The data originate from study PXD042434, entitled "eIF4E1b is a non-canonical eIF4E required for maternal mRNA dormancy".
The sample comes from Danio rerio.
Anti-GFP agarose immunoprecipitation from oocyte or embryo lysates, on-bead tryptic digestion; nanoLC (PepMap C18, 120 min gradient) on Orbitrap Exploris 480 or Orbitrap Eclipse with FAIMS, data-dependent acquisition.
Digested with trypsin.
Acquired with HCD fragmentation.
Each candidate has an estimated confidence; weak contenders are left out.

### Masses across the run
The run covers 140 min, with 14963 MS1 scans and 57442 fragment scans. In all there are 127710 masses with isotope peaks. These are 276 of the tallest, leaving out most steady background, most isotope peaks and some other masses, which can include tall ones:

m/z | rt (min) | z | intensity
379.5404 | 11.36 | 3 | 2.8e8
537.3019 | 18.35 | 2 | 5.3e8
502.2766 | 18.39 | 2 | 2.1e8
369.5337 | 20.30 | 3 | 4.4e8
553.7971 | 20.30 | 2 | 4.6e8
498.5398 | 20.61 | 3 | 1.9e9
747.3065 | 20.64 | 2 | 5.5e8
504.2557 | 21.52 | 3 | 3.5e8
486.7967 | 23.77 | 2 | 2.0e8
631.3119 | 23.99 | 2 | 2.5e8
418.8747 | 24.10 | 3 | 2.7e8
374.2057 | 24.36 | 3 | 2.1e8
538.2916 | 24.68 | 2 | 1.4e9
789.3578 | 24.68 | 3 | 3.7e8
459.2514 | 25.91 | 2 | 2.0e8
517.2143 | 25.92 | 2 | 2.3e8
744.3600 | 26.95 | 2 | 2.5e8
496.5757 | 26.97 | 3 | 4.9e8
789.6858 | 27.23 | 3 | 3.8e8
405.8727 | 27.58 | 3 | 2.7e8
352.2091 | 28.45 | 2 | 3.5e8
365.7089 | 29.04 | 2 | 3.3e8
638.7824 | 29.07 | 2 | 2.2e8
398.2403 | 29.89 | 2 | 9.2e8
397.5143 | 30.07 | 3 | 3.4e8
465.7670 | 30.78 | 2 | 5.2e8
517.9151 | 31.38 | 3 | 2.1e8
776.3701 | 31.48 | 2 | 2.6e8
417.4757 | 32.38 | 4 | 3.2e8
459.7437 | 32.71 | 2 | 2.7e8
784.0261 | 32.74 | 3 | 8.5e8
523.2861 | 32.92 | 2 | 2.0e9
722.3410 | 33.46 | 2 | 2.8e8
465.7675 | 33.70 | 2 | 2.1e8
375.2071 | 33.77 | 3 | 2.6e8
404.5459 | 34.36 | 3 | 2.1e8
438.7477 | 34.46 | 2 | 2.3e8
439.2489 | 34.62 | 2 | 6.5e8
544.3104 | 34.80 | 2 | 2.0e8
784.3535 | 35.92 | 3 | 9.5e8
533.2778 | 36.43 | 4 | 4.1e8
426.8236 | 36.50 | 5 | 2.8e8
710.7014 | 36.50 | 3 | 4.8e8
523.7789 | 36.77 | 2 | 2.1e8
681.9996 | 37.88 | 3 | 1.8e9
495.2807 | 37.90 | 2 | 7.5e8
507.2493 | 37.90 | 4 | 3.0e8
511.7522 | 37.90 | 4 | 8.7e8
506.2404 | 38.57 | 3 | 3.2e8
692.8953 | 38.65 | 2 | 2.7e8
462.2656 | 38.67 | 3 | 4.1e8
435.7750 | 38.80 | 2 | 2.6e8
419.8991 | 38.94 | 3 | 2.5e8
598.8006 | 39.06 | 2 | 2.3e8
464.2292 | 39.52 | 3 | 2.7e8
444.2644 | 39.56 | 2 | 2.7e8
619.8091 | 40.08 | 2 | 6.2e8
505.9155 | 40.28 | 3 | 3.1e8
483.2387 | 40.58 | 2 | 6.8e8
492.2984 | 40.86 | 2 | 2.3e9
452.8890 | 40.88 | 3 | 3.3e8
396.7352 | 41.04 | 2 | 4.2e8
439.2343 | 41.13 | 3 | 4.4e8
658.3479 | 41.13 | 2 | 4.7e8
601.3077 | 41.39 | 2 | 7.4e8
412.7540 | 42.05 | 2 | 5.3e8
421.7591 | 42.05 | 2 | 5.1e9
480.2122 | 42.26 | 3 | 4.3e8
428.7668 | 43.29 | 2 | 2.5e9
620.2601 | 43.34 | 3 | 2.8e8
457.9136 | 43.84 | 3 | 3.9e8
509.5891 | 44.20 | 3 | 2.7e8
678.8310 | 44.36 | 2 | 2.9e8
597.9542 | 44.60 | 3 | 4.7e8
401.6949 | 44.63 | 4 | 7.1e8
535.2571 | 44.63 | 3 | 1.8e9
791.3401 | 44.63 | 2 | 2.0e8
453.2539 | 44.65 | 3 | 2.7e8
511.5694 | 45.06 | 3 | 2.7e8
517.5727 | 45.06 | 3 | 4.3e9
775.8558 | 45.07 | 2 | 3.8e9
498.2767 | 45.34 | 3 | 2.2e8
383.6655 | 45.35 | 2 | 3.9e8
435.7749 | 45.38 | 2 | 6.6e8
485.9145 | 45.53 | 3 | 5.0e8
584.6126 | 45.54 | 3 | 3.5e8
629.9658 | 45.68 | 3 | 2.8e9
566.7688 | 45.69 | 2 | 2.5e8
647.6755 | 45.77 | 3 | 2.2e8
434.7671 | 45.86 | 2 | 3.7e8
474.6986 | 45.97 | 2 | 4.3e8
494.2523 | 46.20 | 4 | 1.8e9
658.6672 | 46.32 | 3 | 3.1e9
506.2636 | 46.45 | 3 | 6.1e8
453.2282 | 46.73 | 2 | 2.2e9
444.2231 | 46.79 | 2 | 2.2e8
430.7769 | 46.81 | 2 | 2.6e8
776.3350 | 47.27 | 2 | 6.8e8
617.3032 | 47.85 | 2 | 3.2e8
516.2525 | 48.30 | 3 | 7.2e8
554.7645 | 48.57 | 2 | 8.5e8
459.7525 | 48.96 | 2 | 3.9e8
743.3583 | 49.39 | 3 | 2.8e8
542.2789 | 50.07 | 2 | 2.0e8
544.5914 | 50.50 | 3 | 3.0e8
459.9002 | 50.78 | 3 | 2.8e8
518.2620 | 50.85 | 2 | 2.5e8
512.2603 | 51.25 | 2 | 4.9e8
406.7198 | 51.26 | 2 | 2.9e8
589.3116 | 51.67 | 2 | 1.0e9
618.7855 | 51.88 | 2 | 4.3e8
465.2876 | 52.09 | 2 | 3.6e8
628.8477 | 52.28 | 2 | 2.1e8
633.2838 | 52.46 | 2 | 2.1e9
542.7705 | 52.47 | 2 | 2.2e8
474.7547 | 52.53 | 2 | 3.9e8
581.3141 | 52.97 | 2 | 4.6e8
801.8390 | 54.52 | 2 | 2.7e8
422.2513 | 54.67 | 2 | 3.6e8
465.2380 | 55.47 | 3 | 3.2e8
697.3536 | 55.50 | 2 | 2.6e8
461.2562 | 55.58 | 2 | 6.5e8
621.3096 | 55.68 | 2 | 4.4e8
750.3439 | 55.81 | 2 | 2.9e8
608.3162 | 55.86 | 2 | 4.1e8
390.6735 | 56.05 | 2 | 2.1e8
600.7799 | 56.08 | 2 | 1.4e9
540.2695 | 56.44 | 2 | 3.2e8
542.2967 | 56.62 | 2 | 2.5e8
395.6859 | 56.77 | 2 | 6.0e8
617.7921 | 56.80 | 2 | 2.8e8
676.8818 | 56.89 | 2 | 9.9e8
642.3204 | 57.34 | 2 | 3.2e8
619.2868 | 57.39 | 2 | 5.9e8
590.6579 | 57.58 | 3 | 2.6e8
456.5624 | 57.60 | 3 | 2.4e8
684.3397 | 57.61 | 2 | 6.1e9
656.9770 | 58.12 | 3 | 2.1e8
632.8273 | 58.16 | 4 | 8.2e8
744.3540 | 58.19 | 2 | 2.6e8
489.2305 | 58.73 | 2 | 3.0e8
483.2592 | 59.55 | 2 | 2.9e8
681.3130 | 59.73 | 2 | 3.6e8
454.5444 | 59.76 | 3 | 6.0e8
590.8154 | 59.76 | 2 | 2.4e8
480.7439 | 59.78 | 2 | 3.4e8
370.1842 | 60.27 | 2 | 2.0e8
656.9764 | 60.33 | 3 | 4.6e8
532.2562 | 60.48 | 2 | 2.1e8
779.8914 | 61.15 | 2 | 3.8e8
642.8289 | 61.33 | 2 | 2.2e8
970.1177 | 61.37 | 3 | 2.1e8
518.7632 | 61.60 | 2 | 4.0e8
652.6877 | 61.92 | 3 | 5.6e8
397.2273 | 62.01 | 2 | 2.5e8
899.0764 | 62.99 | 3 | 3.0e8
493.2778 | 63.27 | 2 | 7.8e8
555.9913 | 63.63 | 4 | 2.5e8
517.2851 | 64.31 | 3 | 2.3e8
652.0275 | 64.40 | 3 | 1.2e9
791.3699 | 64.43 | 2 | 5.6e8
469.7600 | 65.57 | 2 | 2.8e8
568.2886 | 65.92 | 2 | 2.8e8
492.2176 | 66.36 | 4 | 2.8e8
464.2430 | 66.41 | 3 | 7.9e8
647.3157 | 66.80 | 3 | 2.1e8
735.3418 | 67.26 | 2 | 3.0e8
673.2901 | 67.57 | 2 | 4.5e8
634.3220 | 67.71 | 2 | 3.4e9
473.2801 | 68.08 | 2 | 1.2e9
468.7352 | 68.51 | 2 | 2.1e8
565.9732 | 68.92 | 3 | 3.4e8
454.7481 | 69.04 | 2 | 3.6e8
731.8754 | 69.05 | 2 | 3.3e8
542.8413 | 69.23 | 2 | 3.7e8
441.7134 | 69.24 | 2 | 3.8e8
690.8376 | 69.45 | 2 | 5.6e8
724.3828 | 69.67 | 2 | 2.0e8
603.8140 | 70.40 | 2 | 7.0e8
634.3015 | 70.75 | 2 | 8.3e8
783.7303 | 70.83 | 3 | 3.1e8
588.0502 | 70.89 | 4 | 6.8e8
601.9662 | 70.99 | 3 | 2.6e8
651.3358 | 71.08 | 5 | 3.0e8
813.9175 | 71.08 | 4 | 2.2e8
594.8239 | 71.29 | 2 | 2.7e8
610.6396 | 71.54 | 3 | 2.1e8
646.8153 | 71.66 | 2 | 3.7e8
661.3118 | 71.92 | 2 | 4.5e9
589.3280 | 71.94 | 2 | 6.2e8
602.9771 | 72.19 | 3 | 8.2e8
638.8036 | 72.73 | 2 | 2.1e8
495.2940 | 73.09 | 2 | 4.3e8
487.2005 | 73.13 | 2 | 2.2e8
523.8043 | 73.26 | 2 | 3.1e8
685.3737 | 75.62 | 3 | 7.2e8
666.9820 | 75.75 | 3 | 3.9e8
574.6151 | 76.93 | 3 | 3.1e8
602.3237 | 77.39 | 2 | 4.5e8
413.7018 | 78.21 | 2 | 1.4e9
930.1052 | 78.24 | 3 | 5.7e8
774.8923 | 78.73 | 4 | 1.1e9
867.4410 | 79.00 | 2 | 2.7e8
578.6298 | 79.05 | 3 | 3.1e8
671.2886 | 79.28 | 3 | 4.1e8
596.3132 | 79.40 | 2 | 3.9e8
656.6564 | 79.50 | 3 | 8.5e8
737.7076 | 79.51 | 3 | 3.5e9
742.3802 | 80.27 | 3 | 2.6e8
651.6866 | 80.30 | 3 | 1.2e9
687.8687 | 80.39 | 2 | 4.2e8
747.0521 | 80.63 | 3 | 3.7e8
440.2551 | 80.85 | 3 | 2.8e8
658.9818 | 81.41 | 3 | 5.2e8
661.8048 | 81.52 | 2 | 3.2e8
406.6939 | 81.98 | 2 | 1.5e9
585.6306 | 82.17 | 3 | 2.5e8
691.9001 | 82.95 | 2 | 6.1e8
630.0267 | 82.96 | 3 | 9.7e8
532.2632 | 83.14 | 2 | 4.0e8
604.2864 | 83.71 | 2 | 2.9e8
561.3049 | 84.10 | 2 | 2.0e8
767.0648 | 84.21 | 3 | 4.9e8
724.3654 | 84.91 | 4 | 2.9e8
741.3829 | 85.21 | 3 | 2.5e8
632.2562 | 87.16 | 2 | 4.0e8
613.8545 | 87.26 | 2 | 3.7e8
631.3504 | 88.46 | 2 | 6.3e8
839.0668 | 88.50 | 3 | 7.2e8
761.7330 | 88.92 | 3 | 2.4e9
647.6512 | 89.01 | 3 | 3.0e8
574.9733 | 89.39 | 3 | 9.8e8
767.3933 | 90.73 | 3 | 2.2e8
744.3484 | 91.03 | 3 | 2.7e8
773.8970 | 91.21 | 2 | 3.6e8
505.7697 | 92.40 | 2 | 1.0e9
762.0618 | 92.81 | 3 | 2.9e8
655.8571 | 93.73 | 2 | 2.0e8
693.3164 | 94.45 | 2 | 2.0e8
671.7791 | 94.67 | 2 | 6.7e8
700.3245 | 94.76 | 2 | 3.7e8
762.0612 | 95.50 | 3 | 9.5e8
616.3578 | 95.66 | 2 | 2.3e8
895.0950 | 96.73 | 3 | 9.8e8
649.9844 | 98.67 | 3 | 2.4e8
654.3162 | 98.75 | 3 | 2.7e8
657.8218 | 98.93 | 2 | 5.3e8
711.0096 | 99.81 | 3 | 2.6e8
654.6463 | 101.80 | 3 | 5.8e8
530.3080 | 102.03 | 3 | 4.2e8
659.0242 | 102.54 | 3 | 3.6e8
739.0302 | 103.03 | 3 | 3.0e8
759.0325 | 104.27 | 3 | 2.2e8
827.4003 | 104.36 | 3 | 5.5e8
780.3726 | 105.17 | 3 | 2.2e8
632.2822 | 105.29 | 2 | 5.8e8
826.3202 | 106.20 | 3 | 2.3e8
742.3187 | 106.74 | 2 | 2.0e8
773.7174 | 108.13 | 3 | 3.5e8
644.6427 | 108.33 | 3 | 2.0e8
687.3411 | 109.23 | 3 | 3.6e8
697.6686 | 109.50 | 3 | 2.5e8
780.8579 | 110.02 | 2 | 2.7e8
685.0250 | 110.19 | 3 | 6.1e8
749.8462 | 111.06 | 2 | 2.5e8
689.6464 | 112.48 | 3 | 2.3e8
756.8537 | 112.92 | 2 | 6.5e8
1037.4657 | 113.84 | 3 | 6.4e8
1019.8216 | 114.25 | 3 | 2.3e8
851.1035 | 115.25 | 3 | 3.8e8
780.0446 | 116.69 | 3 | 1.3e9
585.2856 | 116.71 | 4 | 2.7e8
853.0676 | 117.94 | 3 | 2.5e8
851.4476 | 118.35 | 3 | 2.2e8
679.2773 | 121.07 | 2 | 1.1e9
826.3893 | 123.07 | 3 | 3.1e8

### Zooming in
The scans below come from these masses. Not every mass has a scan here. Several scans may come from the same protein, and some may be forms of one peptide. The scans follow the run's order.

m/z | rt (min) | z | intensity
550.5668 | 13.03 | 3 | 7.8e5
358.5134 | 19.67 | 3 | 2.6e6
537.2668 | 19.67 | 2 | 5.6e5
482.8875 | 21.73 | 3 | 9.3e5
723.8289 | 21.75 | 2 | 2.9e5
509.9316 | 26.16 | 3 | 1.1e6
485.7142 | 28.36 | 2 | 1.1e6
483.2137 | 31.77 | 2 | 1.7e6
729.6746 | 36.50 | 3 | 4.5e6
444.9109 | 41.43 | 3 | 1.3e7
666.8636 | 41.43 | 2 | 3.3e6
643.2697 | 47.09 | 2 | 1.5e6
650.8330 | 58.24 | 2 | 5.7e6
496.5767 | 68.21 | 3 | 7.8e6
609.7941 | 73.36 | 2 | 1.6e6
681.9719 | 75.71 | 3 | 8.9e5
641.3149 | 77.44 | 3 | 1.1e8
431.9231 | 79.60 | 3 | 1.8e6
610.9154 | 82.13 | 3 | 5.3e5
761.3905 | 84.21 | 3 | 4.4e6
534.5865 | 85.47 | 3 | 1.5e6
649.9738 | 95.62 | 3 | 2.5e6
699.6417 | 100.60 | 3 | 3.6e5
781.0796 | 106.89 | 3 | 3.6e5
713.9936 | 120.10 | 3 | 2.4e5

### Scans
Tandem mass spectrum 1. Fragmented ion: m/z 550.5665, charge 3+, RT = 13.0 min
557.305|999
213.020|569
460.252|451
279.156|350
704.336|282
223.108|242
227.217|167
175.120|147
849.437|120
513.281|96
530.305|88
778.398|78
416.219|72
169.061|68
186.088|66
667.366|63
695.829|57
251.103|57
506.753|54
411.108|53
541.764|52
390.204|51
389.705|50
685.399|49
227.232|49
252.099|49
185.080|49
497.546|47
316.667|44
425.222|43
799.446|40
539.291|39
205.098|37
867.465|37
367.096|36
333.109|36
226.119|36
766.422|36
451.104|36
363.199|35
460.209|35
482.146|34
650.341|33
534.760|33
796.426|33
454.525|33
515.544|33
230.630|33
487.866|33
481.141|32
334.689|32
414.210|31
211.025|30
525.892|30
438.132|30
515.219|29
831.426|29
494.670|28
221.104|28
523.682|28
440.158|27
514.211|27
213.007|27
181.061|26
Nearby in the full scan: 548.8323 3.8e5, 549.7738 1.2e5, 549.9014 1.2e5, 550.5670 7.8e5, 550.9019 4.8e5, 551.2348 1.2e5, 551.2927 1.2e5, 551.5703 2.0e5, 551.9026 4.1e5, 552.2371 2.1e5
Proposed peptide: no peptide assigned

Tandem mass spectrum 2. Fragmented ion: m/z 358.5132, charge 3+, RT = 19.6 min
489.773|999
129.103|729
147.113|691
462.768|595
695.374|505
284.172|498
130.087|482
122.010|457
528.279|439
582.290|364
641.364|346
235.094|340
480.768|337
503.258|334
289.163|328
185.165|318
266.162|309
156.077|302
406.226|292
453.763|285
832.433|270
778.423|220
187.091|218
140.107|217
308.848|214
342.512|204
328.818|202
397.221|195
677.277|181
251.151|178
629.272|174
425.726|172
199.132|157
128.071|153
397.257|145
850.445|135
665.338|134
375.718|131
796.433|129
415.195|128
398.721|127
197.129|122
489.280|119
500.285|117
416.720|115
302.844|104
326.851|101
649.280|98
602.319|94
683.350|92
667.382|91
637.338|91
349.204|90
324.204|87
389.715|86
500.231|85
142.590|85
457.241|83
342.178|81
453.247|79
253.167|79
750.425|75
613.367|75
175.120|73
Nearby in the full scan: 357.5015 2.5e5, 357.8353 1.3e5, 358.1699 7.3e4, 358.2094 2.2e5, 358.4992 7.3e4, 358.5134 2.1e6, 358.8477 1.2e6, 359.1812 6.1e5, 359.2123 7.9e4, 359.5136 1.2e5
Proposed peptide: C[+45.9877]LREEIHK
Chance of being right: 0.90
Peak identities:
- y1+ +K, 147.11
- y2+ +H, 284.17
- y2++, 142.59
- y3+ +I, 397.26
- y3++, 199.13
- y6++ +REE, 406.23
- y7++ +L, 462.77
- y7+++, 308.85
- b5+, 677.28
- y1-H2O+, 129.10
- y1-NH3+, 130.09
- y2-H2O+, 266.16
- y5-H2O+, 637.34
- y6-H2O++, 397.22
- y7-H2O++, 453.76
- a1+, 122.01
- a2+, 235.09
- a5+, 649.28
- internal-REE, 415.20
- internal-LREE, 528.28

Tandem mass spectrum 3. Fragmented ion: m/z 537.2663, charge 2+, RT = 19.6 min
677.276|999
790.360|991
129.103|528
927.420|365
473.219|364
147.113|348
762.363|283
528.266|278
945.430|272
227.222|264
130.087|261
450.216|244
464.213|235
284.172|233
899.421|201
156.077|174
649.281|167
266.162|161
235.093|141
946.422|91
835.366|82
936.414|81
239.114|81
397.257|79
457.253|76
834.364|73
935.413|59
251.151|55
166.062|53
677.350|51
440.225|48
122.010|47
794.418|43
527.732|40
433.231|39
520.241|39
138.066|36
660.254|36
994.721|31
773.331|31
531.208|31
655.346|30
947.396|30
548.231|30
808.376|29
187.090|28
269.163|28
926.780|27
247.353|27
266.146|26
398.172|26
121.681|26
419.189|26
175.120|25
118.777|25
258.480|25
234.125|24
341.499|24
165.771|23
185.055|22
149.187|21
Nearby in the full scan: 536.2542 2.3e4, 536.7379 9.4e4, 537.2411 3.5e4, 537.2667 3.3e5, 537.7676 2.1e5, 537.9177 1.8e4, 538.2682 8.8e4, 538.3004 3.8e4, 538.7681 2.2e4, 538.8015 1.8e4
Same neutral mass as scan 2, at another charge and at about the same time. Recurring here: that scan's b5+, y1+, y2+ and y3+.
Proposed peptide: C[+45.9877]LREEIHK
Chance of being right: 0.90
Peak identities:
- y1+ +K, 147.11
- y2+ +H, 284.17
- y3+ +I, 397.26
- y5+ +EE, 655.35
- b3+ +C[+45.9877]LR, 419.19
- b4+ +E, 548.23
- b5+ +E, 677.28
- b6+ +I, 790.36
- b7+ +H, 927.42
- b7++, 464.21
- y1-H2O+, 129.10
- y1-NH3+, 130.09
- y2-H2O+, 266.16
- y6-NH3+, 794.42
- b4-NH3+, 531.21
- b5-NH3+, 660.25
- b6-NH3+, 773.33
- a1+, 122.01
- a2+, 235.09
- a4+, 520.24
- a5+, 649.28
- a6+, 762.36
- a7+, 899.42
- parent-H2O++, 528.27
- internal-IH, 251.15

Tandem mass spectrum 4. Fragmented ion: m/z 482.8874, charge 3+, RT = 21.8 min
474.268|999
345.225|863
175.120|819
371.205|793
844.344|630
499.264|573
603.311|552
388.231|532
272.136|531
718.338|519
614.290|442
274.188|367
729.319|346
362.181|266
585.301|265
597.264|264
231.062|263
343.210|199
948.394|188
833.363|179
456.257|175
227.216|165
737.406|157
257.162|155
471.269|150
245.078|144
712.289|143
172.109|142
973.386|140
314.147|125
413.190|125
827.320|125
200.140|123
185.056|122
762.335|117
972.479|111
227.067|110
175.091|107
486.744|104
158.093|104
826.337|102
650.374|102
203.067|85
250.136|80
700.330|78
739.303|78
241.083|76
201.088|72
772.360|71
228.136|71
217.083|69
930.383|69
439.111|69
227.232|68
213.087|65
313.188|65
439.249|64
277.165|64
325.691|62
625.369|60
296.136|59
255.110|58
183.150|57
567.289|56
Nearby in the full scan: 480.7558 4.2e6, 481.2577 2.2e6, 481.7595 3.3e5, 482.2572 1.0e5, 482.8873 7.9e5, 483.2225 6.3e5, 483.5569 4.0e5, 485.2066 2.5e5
Proposed peptide: RDVQDDDEEAVR
Chance of being right: 0.99
Peak identities:
- y1+ +R, 175.12
- y2+ +V, 274.19
- y3+ +A, 345.23
- y4+ +E, 474.27
- y5+ +E, 603.31
- y6+ +D, 718.34
- y7+ +D, 833.36
- y8+ +D, 948.39
- b2+ +RD, 272.14
- b3+ +V, 371.21
- b4+ +Q, 499.26
- b4++, 250.14
- b5+ +D, 614.29
- b6+ +D, 729.32
- b7+ +D, 844.34
- b8+ +E, 973.39
- y1-NH3+, 158.09
- y2-NH3+, 257.16
- y4-H2O+, 456.26
- y5-H2O+, 585.30
- y6-H2O+, 700.33
- y8-H2O+, 930.38
- b2-NH3+, 255.11
- b5-NH3+, 597.26
- b6-NH3+, 712.29
- b7-H2O+, 826.34
- b7-NH3+, 827.32
- a3+, 343.21
- a4+, 471.27
- internal-VQ-CO, 200.14
- internal-EA, 201.09
- internal-DD-CO, 203.07
- internal-DE-CO, 217.08
- internal-DE-H2O, 227.07
- internal-VQ, 228.14
- internal-DD, 231.06
- internal-DE, 245.08

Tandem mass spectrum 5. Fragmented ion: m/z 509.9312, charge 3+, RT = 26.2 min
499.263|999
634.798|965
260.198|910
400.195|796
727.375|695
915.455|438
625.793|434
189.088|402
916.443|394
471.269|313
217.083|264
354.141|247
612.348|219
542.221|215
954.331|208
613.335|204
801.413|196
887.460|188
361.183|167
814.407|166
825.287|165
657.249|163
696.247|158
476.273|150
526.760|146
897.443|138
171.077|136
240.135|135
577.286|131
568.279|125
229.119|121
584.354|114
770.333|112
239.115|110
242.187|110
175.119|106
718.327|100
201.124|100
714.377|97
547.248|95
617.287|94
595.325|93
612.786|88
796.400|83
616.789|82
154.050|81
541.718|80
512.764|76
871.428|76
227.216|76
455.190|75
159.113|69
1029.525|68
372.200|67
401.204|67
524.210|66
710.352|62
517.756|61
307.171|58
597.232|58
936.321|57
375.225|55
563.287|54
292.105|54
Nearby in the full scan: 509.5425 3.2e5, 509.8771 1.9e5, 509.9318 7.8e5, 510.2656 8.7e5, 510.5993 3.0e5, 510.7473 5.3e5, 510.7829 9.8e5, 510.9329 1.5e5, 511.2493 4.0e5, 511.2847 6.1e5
Proposed peptide: RGGEVLDSTHTDIK
Chance of being right: 0.99
Peak identities:
- y2+ +IK, 260.20
- y3+ +D, 375.23
- y4+ +T, 476.27
- y5+ +H, 613.34
- y5++, 307.17
- y6+ +T, 714.38
- y7+ +S, 801.41
- y8+ +D, 916.44
- y9+ +L, 1029.53
- b4+, 400.20
- b5+ +V, 499.26
- b6+ +L, 612.35
- b7+ +D, 727.38
- b8+ +S, 814.41
- b9+ +T, 915.46
- b10++ +H, 526.76
- b11++ +T, 577.29
- b12++ +D, 634.80
- y2-H2O+, 242.19
- b6-NH3+, 595.33
- b7-NH3+, 710.35
- b8-H2O+, 796.40
- b9-H2O+, 897.44
- b10-H2O++, 517.76
- b11-H2O++, 568.28
- b12-H2O++, 625.79
- a4+, 372.20
- a5+, 471.27
- a6+, 584.35
- a9+, 887.46
- internal-ST-H2O, 171.08
- internal-ST, 189.09
- internal-EV-CO, 201.12
- internal-TD, 217.08
- internal-EV, 229.12
- internal-TH, 239.12
- internal-HTD, 354.14
- internal-THTD, 455.19

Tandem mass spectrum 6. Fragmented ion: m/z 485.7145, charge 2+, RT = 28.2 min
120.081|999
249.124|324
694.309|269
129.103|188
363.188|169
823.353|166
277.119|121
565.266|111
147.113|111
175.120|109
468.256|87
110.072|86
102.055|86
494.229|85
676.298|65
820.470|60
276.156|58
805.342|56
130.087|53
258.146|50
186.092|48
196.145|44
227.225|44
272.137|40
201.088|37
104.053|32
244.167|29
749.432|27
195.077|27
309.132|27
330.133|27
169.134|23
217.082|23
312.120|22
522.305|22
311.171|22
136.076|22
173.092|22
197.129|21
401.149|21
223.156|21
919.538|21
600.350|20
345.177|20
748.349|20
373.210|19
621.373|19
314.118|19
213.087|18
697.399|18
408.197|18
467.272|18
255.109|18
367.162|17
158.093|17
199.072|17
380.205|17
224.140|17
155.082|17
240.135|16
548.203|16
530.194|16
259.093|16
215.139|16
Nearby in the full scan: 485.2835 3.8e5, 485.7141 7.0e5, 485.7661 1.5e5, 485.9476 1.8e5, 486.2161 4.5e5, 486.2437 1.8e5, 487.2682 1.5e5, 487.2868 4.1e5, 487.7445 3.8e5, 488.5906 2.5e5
Proposed peptide: FEEAMSEK
Chance of being right: 0.99
Peak identities:
- y1+ +K, 147.11
- y2+ +E, 276.16
- y3+ +S, 363.19
- y4+ +M, 494.23
- y5+ +A, 565.27
- y6+ +E, 694.31
- y7+ +E, 823.35
- b2+ +FE, 277.12
- y1-H2O+, 129.10
- y1-NH3+, 130.09
- y2-H2O+, 258.15
- y3-H2O+, 345.18
- y6-H2O+, 676.30
- y7-H2O+, 805.34
- a2+, 249.12
- internal-EA-CO, 173.09
- internal-SE-H2O, 199.07
- internal-EA, 201.09
- internal-SE, 217.08
- internal-EE, 259.09
- internal-EEA-H2O, 312.12
- internal-EEA, 330.13
- imm E, 102.06
- imm M, 104.05
- imm F, 120.08

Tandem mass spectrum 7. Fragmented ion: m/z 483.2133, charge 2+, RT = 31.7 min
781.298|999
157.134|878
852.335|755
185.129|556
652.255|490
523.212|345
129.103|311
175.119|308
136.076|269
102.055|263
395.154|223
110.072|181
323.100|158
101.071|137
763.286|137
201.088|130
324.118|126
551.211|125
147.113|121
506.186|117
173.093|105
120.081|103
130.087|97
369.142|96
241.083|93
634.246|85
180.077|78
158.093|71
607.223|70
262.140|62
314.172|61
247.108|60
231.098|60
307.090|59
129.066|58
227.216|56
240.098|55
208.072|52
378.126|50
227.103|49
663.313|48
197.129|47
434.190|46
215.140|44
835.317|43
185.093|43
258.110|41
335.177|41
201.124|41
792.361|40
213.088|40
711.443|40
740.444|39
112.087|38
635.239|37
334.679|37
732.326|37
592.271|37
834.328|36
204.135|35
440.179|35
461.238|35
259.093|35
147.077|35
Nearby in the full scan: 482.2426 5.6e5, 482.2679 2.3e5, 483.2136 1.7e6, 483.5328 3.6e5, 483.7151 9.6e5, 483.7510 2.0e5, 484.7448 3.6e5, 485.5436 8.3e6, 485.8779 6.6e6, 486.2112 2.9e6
Proposed peptide: LAEEQAC[+45.9877]R
Chance of being right: 0.90
Peak identities:
- y1+ +R, 175.12
- y2+ +C[+45.9877], 324.12
- y3+ +A, 395.15
- y4+ +Q, 523.21
- y5+ +E, 652.26
- y6+ +E, 781.30
- y7+ +A, 852.34
- b2+ +LA, 185.13
- b3+ +E, 314.17
- y1-NH3+, 158.09
- y2-NH3+, 307.09
- y3-NH3+, 378.13
- y4-NH3+, 506.19
- y5-H2O+, 634.25
- y6-H2O+, 763.29
- y7-H2O+, 834.33
- y7-NH3+, 835.32
- a2+, 157.13
- internal-AE-CO, 173.09
- internal-AE, 201.09
- internal-EE-CO, 231.10
- internal-EQ-H2O, 240.10
- internal-EE-H2O, 241.08
- internal-EQ, 258.11
- internal-EE, 259.09
- imm Q, 101.07
- imm E, 102.06
- imm R-NH3, 112.09

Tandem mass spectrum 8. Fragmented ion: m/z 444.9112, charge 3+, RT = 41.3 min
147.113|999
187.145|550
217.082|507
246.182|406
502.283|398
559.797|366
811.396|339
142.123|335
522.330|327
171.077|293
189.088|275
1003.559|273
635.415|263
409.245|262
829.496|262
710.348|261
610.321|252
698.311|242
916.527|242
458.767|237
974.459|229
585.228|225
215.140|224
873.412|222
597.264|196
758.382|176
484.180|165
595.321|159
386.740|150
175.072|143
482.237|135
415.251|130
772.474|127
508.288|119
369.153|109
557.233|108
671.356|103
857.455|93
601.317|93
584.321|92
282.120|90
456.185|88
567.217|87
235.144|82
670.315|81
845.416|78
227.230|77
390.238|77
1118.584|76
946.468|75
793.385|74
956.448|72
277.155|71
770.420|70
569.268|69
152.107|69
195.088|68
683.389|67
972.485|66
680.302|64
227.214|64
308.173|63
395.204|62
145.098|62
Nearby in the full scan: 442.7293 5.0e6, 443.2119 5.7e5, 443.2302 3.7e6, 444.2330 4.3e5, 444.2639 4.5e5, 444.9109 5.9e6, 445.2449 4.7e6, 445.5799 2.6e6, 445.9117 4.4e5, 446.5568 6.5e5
Proposed peptide: ITDSSGHILYVK
Chance of being right: 0.99
Peak identities:
- y1+ +K, 147.11
- y2+ +V, 246.18
- y3+ +Y, 409.25
- y4+ +L, 522.33
- y5+ +I, 635.42
- y6+ +H, 772.47
- y6++, 386.74
- y7+ +G, 829.50
- y7++, 415.25
- y8+ +S, 916.53
- y8++, 458.77
- y9+ +S, 1003.56
- y9++, 502.28
- y10+ +D, 1118.58
- y10++, 559.80
- y11++ +T, 610.32
- b2+ +IT, 215.14
- b7+, 698.31
- b8+ +I, 811.40
- y11-H2O++, 601.32
- b7-H2O+, 680.30
- b8-H2O+, 793.39
- a2+, 187.15
- a7+, 670.32
- internal-SS, 175.07
- internal-TD-CO, 189.09
- internal-GH, 195.09
- internal-TD, 217.08
- internal-LY, 277.16
- internal-SGH, 282.12
- internal-GHI, 308.17
- internal-SSGH, 369.15
- internal-ILY, 390.24
- internal-SGHI, 395.20

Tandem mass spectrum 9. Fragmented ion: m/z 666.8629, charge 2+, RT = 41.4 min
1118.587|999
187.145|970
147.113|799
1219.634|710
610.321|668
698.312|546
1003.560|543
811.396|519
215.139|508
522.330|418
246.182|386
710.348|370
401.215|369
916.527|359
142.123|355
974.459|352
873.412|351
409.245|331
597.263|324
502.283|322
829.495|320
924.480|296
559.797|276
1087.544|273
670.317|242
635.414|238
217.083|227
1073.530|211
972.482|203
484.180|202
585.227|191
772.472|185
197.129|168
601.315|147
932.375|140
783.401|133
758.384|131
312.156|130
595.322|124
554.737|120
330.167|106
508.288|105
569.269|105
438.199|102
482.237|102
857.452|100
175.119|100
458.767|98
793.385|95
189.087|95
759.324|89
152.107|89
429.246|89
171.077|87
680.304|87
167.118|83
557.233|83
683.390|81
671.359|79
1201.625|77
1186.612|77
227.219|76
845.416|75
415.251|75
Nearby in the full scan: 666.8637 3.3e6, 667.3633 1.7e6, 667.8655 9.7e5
Same neutral mass as scan 8, at another charge and at about the same time. The peaks in common include that scan's y7++, y8+, y8++, y9+, y9++, y10+, y10++ and y11++.
Proposed peptide: ITDSSGHILYVK
Chance of being right: 0.99
Peak identities:
- y1+ +K, 147.11
- y2+ +V, 246.18
- y3+ +Y, 409.25
- y4+ +L, 522.33
- y5+ +I, 635.41
- y6+ +H, 772.47
- y7+ +G, 829.50
- y7++, 415.25
- y8+ +S, 916.53
- y8++, 458.77
- y9+ +S, 1003.56
- y9++, 502.28
- y10+ +D, 1118.59
- y10++, 559.80
- y11+ +T, 1219.63
- y11++, 610.32
- b2+ +IT, 215.14
- b3+ +D, 330.17
- b7+, 698.31
- b8+ +I, 811.40
- b9+ +L, 924.48
- b10+ +Y, 1087.54
- b11+ +V, 1186.61
- y11-H2O+, 1201.63
- y11-H2O++, 601.32
- b2-H2O+, 197.13
- b3-H2O+, 312.16
- b7-H2O+, 680.30
- b8-H2O+, 793.39
- a2+, 187.15
- a7+, 670.32
- a8+, 783.40
- internal-TD-CO, 189.09
- internal-TD, 217.08

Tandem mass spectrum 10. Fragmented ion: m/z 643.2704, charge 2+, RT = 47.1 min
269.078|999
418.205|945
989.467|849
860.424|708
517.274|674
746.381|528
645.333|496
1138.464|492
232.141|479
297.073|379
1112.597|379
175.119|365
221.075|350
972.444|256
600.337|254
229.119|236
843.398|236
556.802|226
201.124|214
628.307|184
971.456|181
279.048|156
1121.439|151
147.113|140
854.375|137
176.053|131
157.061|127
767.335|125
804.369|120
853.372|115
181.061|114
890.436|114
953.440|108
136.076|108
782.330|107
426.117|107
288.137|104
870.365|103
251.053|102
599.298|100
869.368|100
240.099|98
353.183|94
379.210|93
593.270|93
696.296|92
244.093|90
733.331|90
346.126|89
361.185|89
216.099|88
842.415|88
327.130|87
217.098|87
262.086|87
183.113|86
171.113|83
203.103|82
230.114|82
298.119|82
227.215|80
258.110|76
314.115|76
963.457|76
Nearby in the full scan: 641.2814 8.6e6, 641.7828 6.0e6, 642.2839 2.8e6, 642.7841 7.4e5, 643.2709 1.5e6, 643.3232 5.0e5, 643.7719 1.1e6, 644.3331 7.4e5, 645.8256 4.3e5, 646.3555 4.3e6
Proposed peptide: FC[+45.9877]ENTQVGEGR
Chance of being right: 0.90
Peak identities:
- y1+ +R, 175.12
- y2+ +G, 232.14
- y3+ +E, 361.19
- y4+ +G, 418.21
- y5+ +V, 517.27
- y6+ +Q, 645.33
- y7+ +T, 746.38
- y8+ +N, 860.42
- y9+ +E, 989.47
- y10+ +C[+45.9877], 1138.46
- b2+ +FC[+45.9877], 297.07
- b3+ +E, 426.12
- y6-NH3+, 628.31
- y8-H2O+, 842.42
- y8-NH3+, 843.40
- y9-H2O+, 971.46
- y9-NH3+, 972.44
- y10-NH3+, 1121.44
- a2+, 269.08
- internal-NT, 216.10
- internal-TQ, 230.11
- internal-EN, 244.09
- internal-C[+45.9877]E-CO, 251.05
- internal-C[+45.9877]E, 279.05

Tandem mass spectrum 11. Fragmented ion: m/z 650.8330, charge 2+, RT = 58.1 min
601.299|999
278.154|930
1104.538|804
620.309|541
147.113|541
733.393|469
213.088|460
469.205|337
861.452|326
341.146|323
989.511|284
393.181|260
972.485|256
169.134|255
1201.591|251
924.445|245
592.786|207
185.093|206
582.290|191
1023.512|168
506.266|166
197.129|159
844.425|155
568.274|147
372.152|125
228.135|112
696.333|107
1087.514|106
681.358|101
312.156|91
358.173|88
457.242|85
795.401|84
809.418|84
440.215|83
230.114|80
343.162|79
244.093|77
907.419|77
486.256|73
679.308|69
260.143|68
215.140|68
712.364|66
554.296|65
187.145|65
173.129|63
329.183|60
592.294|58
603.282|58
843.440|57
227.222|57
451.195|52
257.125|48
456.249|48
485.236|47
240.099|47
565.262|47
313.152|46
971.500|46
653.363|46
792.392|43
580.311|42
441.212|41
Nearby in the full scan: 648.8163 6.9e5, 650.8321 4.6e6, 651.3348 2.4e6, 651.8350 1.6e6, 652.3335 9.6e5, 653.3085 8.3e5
Proposed peptide: VPDQQINLDMK
Chance of being right: 0.99
Peak identities:
- y1+ +K, 147.11
- y2+ +M, 278.15
- y3+ +D, 393.18
- y4+ +L, 506.27
- y5+ +N, 620.31
- y6+ +I, 733.39
- y7+ +Q, 861.45
- y8+ +Q, 989.51
- y9+ +D, 1104.54
- y10+ +P, 1201.59
- y10++, 601.30
- b2+ +VP, 197.13
- b3+ +D, 312.16
- b4+ +Q, 440.22
- b5+ +Q, 568.27
- b6+ +I, 681.36
- b7+ +N, 795.40
- b9+ +LD, 1023.51
- y2-H2O+, 260.14
- y5-NH3+, 603.28
- y7-H2O+, 843.44
- y7-NH3+, 844.43
- y8-H2O+, 971.50
- y8-NH3+, 972.49
- y8-H2O++, 486.26
- y9-NH3+, 1087.51
- y10-H2O++, 592.29
- y10-NH3++, 592.79
- a2+, 169.13
- a6+, 653.36
- internal-PD-CO, 185.09
- internal-PD, 213.09
- internal-IN, 228.14
- internal-DQ, 244.09
- internal-QQ, 257.13
- internal-PDQ, 341.15
- internal-NLD, 343.16
- internal-DQQ, 372.15
- internal-INLD, 456.25
- internal-PDQQ, 469.21
- internal-DQQI, 485.24
- internal-PDQQI, 582.29
- internal-PDQQIN, 696.33

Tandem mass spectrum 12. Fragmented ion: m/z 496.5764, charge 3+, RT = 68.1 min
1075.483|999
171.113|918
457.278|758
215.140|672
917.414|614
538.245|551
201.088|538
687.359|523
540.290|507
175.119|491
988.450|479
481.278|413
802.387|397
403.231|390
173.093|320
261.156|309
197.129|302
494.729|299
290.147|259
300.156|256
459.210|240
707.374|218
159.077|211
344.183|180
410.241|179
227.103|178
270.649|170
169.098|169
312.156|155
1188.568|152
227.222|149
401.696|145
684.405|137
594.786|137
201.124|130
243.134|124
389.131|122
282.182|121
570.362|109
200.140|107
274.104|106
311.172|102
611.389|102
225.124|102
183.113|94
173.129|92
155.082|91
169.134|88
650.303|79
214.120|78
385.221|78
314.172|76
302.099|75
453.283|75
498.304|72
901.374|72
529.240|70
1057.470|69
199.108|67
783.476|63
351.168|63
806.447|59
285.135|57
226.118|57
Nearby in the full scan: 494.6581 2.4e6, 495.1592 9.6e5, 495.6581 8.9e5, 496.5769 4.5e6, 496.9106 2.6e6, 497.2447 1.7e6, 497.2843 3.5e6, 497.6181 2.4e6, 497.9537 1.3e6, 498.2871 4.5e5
Proposed peptide: VAELSADDFHLDR
Chance of being right: 0.99
Peak identities:
- y1+ +R, 175.12
- y2+ +D, 290.15
- y3+ +L, 403.23
- y4+ +H, 540.29
- y4++, 270.65
- y5+ +F, 687.36
- y5++, 344.18
- y6+ +D, 802.39
- y6++, 401.70
- y7+ +D, 917.41
- y7++, 459.21
- y8+ +A, 988.45
- y8++, 494.73
- y9+ +S, 1075.48
- y9++, 538.25
- y10+ +L, 1188.57
- y10++, 594.79
- b2+ +VA, 171.11
- b3+ +E, 300.16
- y3-H2O+, 385.22
- y9-H2O+, 1057.47
- y9-H2O++, 529.24
- y11-H2O++, 650.30
- internal-SA, 159.08
- internal-AE-CO, 173.09
- internal-LS-CO, 173.13
- internal-LS-H2O, 183.11
- internal-AE, 201.09
- internal-LS, 201.12
- internal-EL-CO, 215.14
- internal-EL-H2O, 225.12
- internal-EL, 243.13
- internal-SAD, 274.10
- internal-FH, 285.14
- internal-ADD, 302.10
- internal-AEL, 314.17
- internal-SADD, 389.13

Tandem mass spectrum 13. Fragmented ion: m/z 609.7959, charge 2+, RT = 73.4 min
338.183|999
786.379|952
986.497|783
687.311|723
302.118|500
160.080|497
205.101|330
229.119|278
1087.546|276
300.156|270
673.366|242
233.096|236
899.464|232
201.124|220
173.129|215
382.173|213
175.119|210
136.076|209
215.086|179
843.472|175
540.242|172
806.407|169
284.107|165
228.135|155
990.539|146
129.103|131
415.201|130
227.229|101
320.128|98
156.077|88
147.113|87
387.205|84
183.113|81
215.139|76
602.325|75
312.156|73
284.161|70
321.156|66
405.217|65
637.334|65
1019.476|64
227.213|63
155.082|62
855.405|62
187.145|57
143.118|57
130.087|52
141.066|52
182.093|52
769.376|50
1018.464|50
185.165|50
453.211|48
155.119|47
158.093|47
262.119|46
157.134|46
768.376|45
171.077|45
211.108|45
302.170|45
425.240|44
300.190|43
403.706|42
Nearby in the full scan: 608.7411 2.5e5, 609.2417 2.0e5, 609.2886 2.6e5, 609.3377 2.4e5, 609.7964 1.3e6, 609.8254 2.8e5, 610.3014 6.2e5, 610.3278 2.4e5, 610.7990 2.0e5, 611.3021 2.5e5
Proposed peptide: MTSIVFSDYR
Chance of being right: 0.99
Peak identities:
- y1+ +R, 175.12
- y2+ +Y, 338.18
- y3+ +D, 453.21
- y4+ +S, 540.24
- y5+ +F, 687.31
- y6+ +V, 786.38
- y7+ +I, 899.46
- y8+ +S, 986.50
- y9+ +T, 1087.55
- b2+ +MT, 233.10
- b3+ +S, 320.13
- y1-NH3+, 158.09
- y2-NH3+, 321.16
- y6-H2O+, 768.38
- b2-H2O+, 215.09
- b3-H2O+, 302.12
- b4-H2O+, 415.20
- a2+, 205.10
- internal-SI-CO, 173.13
- internal-SI-H2O, 183.11
- internal-SI, 201.12
- internal-TSI-H2O, 284.16
- internal-SIV, 300.19
- internal-TSI, 302.17
- imm Y, 136.08

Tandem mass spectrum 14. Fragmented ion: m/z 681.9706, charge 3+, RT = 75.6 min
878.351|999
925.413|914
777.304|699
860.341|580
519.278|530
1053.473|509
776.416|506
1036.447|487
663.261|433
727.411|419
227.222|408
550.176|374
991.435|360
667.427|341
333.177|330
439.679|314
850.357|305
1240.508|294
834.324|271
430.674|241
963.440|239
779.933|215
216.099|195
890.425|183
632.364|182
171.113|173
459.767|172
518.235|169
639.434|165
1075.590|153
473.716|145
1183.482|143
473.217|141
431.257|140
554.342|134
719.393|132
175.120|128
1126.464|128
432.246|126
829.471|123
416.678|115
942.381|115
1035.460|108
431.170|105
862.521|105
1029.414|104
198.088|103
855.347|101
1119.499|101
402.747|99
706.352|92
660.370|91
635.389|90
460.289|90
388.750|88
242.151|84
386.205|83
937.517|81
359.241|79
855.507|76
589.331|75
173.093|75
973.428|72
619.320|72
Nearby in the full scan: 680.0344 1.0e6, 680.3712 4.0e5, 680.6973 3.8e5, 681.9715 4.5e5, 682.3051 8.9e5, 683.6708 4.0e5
Proposed peptide: C[+45.9877]REDINTLQC[+45.9877]GSISVGEK
Chance of being right: 0.90
Peak identities:
- y3+ +GEK, 333.18
- y4+ +V, 432.25
- y5+ +S, 519.28
- y6+ +I, 632.36
- y7+ +S, 719.39
- y8+ +G, 776.42
- y9+ +C[+45.9877], 925.41
- y10+ +Q, 1053.47
- b4+, 550.18
- b5+ +I, 663.26
- b6+ +N, 777.30
- b7+ +T, 878.35
- b7++, 439.68
- b8+ +L, 991.44
- b9+ +Q, 1119.50
- y10-H2O+, 1035.46
- y10-NH3+, 1036.45
- y10-H2O++, 518.24
- b7-H2O+, 860.34
- b7-H2O++, 430.67
- b7-NH3++, 431.17
- b8-H2O+, 973.43
- a7+, 850.36
- a8+, 963.44
- internal-NT-H2O, 198.09
- internal-NT, 216.10
- internal-LQ, 242.15
Likely also present: VASQVAALDLGYKPGVDAIR (3+), giving b2+ 171.11, y1+ 175.12, y3+ 359.24, b4+ 386.21, y7+ 727.41, y8+ 855.51, y10+ 1075.59

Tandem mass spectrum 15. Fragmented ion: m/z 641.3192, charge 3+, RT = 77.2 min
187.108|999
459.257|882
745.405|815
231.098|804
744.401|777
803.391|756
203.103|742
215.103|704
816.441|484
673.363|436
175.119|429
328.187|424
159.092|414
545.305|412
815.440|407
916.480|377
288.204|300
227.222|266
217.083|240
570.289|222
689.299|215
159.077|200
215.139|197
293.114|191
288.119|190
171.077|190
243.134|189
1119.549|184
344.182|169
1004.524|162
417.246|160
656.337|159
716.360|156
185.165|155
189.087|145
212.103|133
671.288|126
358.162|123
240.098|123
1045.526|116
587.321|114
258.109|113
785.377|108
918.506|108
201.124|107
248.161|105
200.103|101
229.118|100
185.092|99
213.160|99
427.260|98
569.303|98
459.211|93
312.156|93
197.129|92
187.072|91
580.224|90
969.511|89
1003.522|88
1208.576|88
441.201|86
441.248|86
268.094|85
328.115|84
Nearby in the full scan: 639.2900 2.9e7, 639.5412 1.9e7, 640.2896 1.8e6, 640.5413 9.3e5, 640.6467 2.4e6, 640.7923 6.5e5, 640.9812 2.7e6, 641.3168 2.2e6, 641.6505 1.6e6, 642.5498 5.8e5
Proposed peptide: DVLVTGEYEISEQPNTK
Chance of being right: 0.99
Peak identities:
- y2+ +TK, 248.16
- y4+ +PN, 459.26
- y5+ +Q, 587.32
- y6+ +E, 716.36
- y7+ +S, 803.39
- y8+ +I, 916.48
- y9+ +E, 1045.53
- y10+ +Y, 1208.58
- b2+ +DV, 215.10
- b3+ +L, 328.19
- b4+ +V, 427.26
- b10+, 1119.55
- y4-H2O+, 441.25
- y5-H2O+, 569.30
- y5-NH3+, 570.29
- y7-H2O+, 785.38
- a2+, 187.11
- internal-TGE, 288.12
- internal-EISE, 459.21

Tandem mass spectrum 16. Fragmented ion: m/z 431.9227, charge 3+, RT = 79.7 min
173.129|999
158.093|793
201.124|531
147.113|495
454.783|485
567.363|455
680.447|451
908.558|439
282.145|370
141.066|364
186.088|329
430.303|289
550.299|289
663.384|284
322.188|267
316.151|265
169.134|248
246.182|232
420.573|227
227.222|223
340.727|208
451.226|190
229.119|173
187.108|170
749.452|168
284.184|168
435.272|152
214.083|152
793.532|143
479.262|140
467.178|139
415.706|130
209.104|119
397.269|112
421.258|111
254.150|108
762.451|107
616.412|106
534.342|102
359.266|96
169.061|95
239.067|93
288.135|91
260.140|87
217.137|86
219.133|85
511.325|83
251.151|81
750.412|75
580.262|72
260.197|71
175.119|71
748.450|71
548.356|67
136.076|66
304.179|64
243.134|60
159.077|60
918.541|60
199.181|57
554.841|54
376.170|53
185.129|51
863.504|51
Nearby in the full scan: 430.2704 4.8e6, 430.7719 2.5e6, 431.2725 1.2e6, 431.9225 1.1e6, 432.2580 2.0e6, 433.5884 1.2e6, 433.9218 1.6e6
Proposed peptide: NASIDILHAIVK
Chance of being right: 0.99
Peak identities:
- y1+ +K, 147.11
- y2+ +V, 246.18
- y3+ +I, 359.27
- y4+ +A, 430.30
- y5+ +H, 567.36
- y5++, 284.18
- y6+ +L, 680.45
- y6++, 340.73
- y7+ +I, 793.53
- y7++, 397.27
- y8+ +D, 908.56
- y8++, 454.78
- y9++ +I, 511.33
- y10++ +S, 554.84
- b2+ +NA, 186.09
- b2-NH3+, 169.06
- a2+, 158.09
- internal-SID, 316.15
- internal-LHA, 322.19
- internal-HAIV, 421.26
- internal-ILHA, 435.27
- internal-DILH, 479.26

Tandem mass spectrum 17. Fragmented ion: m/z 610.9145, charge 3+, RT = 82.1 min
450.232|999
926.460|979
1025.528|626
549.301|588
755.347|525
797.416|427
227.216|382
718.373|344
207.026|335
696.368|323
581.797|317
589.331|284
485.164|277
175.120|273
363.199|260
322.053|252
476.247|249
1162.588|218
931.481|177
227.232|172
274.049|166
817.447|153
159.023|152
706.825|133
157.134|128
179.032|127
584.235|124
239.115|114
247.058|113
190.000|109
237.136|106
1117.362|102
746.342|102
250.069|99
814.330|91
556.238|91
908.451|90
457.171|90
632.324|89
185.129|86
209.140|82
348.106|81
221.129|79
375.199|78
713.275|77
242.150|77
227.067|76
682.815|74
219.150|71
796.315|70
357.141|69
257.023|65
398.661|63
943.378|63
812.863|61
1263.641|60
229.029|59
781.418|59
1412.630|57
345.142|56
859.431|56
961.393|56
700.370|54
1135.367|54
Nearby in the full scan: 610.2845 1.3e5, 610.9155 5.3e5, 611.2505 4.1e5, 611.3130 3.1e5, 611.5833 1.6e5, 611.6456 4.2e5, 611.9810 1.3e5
Proposed peptide: C[+45.9877]GDPC[+45.9877]THVETFVSSTR
Chance of being right: 0.90
Peak identities:
- y1+ +R, 175.12
- y3+ +ST, 363.20
- y4+ +S, 450.23
- y5+ +V, 549.30
- y6+ +F, 696.37
- y7+ +T, 797.42
- y8+ +E, 926.46
- y9+ +V, 1025.53
- y10+ +H, 1162.59
- y10++, 581.80
- y11+ +T, 1263.64
- y11++, 632.32
- y12+ +C[+45.9877], 1412.63
- y12++, 706.83
- y13++ +P, 755.35
- y14++ +D, 812.86
- b2+ +C[+45.9877]G, 207.03
- b3+ +D, 322.05
- b10+, 1135.37
- y8-H2O+, 908.45
- y13-H2O++, 746.34
- b10-H2O+, 1117.36
- a2+, 179.03
- internal-HV-CO, 209.14
- internal-HV, 237.14
- internal-TH, 239.12
- internal-PC[+45.9877], 247.06
- internal-PC[+45.9877]T, 348.11
- internal-PC[+45.9877]TH, 485.16
- internal-PC[+45.9877]THV, 584.24
- internal-PC[+45.9877]THVE, 713.28

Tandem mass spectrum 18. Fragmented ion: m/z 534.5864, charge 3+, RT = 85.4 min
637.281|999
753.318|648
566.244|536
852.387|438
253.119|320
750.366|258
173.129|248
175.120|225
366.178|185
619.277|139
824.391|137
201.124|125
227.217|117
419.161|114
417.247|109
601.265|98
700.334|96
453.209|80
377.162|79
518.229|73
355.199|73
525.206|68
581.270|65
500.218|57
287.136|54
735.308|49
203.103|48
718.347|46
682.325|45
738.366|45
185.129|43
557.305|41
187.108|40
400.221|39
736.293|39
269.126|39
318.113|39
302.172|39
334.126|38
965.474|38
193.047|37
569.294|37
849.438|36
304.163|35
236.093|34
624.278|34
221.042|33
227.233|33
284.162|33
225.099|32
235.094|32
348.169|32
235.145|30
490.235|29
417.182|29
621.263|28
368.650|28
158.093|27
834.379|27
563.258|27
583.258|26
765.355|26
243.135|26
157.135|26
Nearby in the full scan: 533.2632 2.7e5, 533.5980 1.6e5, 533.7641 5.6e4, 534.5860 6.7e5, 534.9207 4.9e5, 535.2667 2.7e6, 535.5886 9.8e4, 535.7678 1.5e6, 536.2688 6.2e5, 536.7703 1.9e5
Proposed peptide: DLHSQGDVIAC[+45.9877]LER
Chance of being right: 0.90
Peak identities:
- y1+ +R, 175.12
- y2+ +E, 304.16
- y3+ +L, 417.25
- y4+ +C[+45.9877], 566.24
- y5+ +A, 637.28
- y6+ +I, 750.37
- y7+ +V, 849.44
- b3+ +DLH, 366.18
- b4+ +S, 453.21
- b5+ +Q, 581.27
- b7+ +GD, 753.32
- b7++, 377.16
- b8+ +V, 852.39
- b9+ +I, 965.47
- y1-NH3+, 158.09
- y2-NH3+, 287.14
- y3-NH3+, 400.22
- y5-H2O+, 619.28
- b3-H2O+, 348.17
- b5-H2O+, 563.26
- b6-NH3+, 621.26
- b7-H2O+, 735.31
- b7-NH3+, 736.29
- b7-NH3++, 368.65
- b8-H2O+, 834.38
- a2+, 201.12
- a8+, 824.39
- internal-IA-CO, 157.14
- internal-IA, 185.13
- internal-AC[+45.9877]-CO, 193.05
- internal-AC[+45.9877], 221.04
- internal-HS, 225.10
- internal-LE, 243.14
- internal-IAC[+45.9877], 334.13

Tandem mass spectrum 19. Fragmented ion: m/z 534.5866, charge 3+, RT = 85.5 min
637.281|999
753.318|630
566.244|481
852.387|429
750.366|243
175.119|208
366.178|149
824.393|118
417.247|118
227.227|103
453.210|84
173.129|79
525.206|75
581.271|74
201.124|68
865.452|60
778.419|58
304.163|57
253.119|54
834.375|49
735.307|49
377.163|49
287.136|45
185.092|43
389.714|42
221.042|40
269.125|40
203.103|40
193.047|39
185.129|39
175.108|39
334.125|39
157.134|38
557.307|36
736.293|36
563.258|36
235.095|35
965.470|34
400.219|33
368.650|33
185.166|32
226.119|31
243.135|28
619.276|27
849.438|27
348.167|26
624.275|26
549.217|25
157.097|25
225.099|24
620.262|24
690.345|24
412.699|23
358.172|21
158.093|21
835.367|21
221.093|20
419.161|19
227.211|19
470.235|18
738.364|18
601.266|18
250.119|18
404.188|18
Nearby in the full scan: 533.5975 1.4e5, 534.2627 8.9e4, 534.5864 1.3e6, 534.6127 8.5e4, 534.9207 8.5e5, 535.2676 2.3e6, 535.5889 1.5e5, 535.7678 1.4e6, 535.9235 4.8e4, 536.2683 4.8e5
Same precursor as scan 18 and at about the same time. Recurring here: scan 18's b9+, y1+, y2+, y3+, y4+, y5+, y6+ and y7+.
Proposed peptide: DLHSQGDVIAC[+45.9877]LER
Chance of being right: 0.90
Peak identities:
- y1+ +R, 175.12
- y2+ +E, 304.16
- y3+ +L, 417.25
- y4+ +C[+45.9877], 566.24
- y5+ +A, 637.28
- y6+ +I, 750.37
- y7+ +V, 849.44
- b3+ +DLH, 366.18
- b4+ +S, 453.21
- b5+ +Q, 581.27
- b7+ +GD, 753.32
- b7++, 377.16
- b8+ +V, 852.39
- b9+ +I, 965.47
- y1-NH3+, 158.09
- y2-NH3+, 287.14
- y3-NH3+, 400.22
- y4-NH3+, 549.22
- y5-H2O+, 619.28
- b3-H2O+, 348.17
- b5-H2O+, 563.26
- b7-H2O+, 735.31
- b7-NH3+, 736.29
- b7-NH3++, 368.65
- b8-H2O+, 834.38
- b8-NH3+, 835.37
- a2+, 201.12
- a8+, 824.39
- internal-IA-CO, 157.13
- internal-IA, 185.13
- internal-AC[+45.9877]-CO, 193.05
- internal-AC[+45.9877], 221.04
- internal-HS, 225.10
- internal-LE, 243.14
- internal-IAC[+45.9877], 334.13

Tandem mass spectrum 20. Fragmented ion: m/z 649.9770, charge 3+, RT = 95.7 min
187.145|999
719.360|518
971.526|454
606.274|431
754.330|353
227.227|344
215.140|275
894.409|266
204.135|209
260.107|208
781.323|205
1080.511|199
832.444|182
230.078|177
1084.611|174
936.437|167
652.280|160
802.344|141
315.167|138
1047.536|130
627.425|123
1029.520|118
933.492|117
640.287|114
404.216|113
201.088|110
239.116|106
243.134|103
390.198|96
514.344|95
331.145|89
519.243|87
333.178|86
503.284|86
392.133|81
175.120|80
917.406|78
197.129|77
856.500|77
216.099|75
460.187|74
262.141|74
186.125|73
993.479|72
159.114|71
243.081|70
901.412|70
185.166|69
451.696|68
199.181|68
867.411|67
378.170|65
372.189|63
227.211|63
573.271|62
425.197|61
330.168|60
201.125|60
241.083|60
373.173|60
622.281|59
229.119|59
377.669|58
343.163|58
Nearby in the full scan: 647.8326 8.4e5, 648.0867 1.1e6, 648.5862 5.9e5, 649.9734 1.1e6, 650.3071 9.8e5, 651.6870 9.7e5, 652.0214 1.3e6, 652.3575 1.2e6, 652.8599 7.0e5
Proposed peptide: HTWTNNLSVLEC[+45.9877]LQDK selected as M+1
Chance of being right: 0.90
Peak identities:
- y2+ +DK, 262.14
- y3+ +Q, 390.20
- y4+ +L, 503.28
- y5+ +C[+45.9877], 652.28
- y6+ +E, 781.32
- y7+ +L, 894.41
- y8+ +V, 993.48
- y9+ +S, 1080.51
- b2+ +HT, 239.12
- b3+ +W, 425.20
- b5+ +TN, 640.29
- b6+ +N, 754.33
- b6++, 377.67
- b7+ +L, 867.41
- y3-H2O+, 372.19
- y3-NH3+, 373.17
- b5-H2O+, 622.28
- b8-H2O+, 936.44
- internal-NLS, 315.17
- internal-LEC[+45.9877], 392.13
- b6++ isotope, 378.17

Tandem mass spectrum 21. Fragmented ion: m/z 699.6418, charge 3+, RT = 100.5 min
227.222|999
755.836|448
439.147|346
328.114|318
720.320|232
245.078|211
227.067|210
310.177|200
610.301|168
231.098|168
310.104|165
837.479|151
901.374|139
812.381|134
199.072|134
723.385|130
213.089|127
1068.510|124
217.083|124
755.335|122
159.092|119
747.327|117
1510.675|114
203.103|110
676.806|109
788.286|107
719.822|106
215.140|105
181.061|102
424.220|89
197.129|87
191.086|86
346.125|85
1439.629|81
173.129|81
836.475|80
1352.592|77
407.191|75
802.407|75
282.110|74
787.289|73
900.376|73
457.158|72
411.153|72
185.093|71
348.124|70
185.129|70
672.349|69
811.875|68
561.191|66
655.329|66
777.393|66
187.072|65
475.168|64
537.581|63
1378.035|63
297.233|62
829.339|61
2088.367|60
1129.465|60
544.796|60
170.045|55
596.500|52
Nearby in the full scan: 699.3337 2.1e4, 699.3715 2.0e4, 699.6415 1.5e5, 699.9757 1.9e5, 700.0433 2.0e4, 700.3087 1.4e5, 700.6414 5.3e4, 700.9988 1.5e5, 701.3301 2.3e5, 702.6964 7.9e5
Proposed peptide: EDTEIASDC[+45.9877]NHLLWNYK
Chance of being right: 0.90
Peak identities:
- y2+ +YK, 310.18
- y3+ +N, 424.22
- y4+ +W, 610.30
- y5+ +L, 723.39
- y6+ +L, 836.48
- y11++, 719.82
- y12++ +A, 755.34
- y13++ +I, 811.88
- b2+ +ED, 245.08
- b3+ +T, 346.13
- b4+ +E, 475.17
- y3-NH3+, 407.19
- b2-H2O+, 227.07
- b3-H2O+, 328.11
- b4-H2O+, 457.16
- a2+, 217.08
- imm W, 159.09

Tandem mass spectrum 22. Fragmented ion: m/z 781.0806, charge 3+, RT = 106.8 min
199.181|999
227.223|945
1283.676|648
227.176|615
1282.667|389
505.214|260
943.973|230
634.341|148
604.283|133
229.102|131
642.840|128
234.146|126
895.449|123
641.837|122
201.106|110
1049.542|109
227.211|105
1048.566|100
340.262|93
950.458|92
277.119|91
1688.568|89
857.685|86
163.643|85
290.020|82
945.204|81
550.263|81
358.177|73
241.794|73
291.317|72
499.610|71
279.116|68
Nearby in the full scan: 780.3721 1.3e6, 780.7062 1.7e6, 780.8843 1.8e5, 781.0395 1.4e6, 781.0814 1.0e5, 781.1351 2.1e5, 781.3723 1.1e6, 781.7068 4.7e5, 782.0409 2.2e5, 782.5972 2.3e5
Proposed peptide: LLLDPMFEVPHSDIVSVDVSK selected as M+1
Chance of being right: 0.90
Peak identities:
- y2+ +SK, 234.15
- y6+, 634.34
- y12+, 1282.67
- y12++, 641.84
- b2+ +LL, 227.18
- b3+ +L, 340.26
- a2+, 199.18
- internal-PMFE, 505.21
- internal-PHSDI, 550.26
- internal-PMFEV, 604.28
- y12+ isotope, 1283.68

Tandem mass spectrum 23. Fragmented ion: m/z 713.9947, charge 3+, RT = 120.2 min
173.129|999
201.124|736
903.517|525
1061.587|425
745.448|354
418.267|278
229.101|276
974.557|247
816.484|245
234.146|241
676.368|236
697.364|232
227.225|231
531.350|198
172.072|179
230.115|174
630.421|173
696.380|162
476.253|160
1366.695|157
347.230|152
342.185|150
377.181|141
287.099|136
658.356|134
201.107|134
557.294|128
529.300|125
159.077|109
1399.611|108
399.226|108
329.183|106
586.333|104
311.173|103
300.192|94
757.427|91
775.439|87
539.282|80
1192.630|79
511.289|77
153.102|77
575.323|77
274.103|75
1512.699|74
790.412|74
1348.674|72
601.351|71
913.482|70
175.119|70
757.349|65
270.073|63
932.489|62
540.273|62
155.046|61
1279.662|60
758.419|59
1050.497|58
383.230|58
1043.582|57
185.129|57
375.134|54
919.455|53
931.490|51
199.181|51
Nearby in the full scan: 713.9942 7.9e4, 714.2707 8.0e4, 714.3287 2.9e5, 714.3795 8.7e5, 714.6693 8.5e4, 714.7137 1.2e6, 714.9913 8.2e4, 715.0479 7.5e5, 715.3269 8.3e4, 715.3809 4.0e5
Proposed peptide: NGDPMILSC[+45.9877]LMEHLYTEK
Chance of being right: 0.90
Peak identities:
- y4+, 540.27
- y6+ +HL, 790.41
- y7+ +E, 919.46
- y8+ +M, 1050.50
- y11+ +SC[+45.9877]L, 1399.61
- y12+ +L, 1512.70
- b2+ +NG, 172.07
- b3+ +D, 287.10
- b2-NH3+, 155.05
- b3-NH3+, 270.07
Likely also present: TVVTQFVSSMSASADVLALSK (3+), giving b2+ 201.12, y2+ 234.15, b3+ 300.19, y3+ 347.23, y4+ 418.27, b5+ 529.30, y5+ 531.35, y6+ 630.42, b6+ 676.37, y7+ 745.45, b7+ 775.44, y8+ 816.48, y9+ 903.52, y10+ 974.56, y11+ 1061.59, y12+ 1192.63, y13+ 1279.66, y14+ 1366.70

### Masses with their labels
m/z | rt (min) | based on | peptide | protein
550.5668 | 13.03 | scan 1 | unknown | -
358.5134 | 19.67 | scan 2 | C[+45.9877]LREEIHK | tmed10
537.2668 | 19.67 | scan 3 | C[+45.9877]LREEIHK | tmed10
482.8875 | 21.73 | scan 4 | RDVQDDDEEAVR | psmd11a
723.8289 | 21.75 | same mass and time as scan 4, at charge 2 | RDVQDDDEEAVR | psmd11a
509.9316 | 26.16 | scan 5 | RGGEVLDSTHTDIK | clpxa
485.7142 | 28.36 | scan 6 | FEEAMSEK | glg1b
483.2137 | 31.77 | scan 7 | LAEEQAC[+45.9877]R | glg1b
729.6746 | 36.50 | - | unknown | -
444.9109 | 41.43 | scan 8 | ITDSSGHILYVK | tmed10
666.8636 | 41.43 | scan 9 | ITDSSGHILYVK | tmed10
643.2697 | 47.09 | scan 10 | FC[+45.9877]ENTQVGEGR | glg1b
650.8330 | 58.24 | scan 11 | VPDQQINLDMK | tmed10
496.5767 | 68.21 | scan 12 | VAELSADDFHLDR | glg1b
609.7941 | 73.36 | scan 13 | MTSIVFSDYR | glg1b
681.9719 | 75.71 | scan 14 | C[+45.9877]REDINTLQC[+45.9877]GSISVGEK | glg1b
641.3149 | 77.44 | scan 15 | DVLVTGEYEISEQPNTK | tmed10
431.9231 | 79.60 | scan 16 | NASIDILHAIVK | psmd11a
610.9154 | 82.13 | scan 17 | C[+45.9877]GDPC[+45.9877]THVETFVSSTR | clpxa
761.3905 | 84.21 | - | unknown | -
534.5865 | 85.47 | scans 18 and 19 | DLHSQGDVIAC[+45.9877]LER | glg1b
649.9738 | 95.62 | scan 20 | HTWTNNLSVLEC[+45.9877]LQDK selected as M+1 | glg1b
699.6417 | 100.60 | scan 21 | EDTEIASDC[+45.9877]NHLLWNYK | glg1b
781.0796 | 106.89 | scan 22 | LLLDPMFEVPHSDIVSVDVSK selected as M+1 | clpxa
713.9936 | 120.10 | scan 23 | NGDPMILSC[+45.9877]LMEHLYTEK | glg1b

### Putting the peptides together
- Scans 2, 3, 8, 9, 11 and 15: 4 peptides of Tmed10 protein (tmed10, Q6NWI7). These scans cover residues 34-58, 63-74 and 107-117 of its 209 residues.
- Scans 4 and 16: 2 peptides of 26S proteasome non-ATPase regulatory subunit 11A (psmd11a, F6P3G4). These scans cover residues 20-43 of its 421 residues.
- Scans 5, 17 and 22: 3 peptides of ATP-dependent clpX-like chaperone, mitochondrial (clpxa, A0A8M9QBU1). These scans cover residues 97-112, 260-273 and 562-582 of its 624 residues.
- Scans 6, 7, 10, 12, 13, 14, 18, 19, 20, 21 and 23: 10 peptides of Golgi apparatus protein 1 (glg1b, Q0P419). These scans cover residues 76-83, 93-108, 110-126, 186-195, 204-235, 261-273, 286-296, 306-313 and 486-503 of its 524 residues.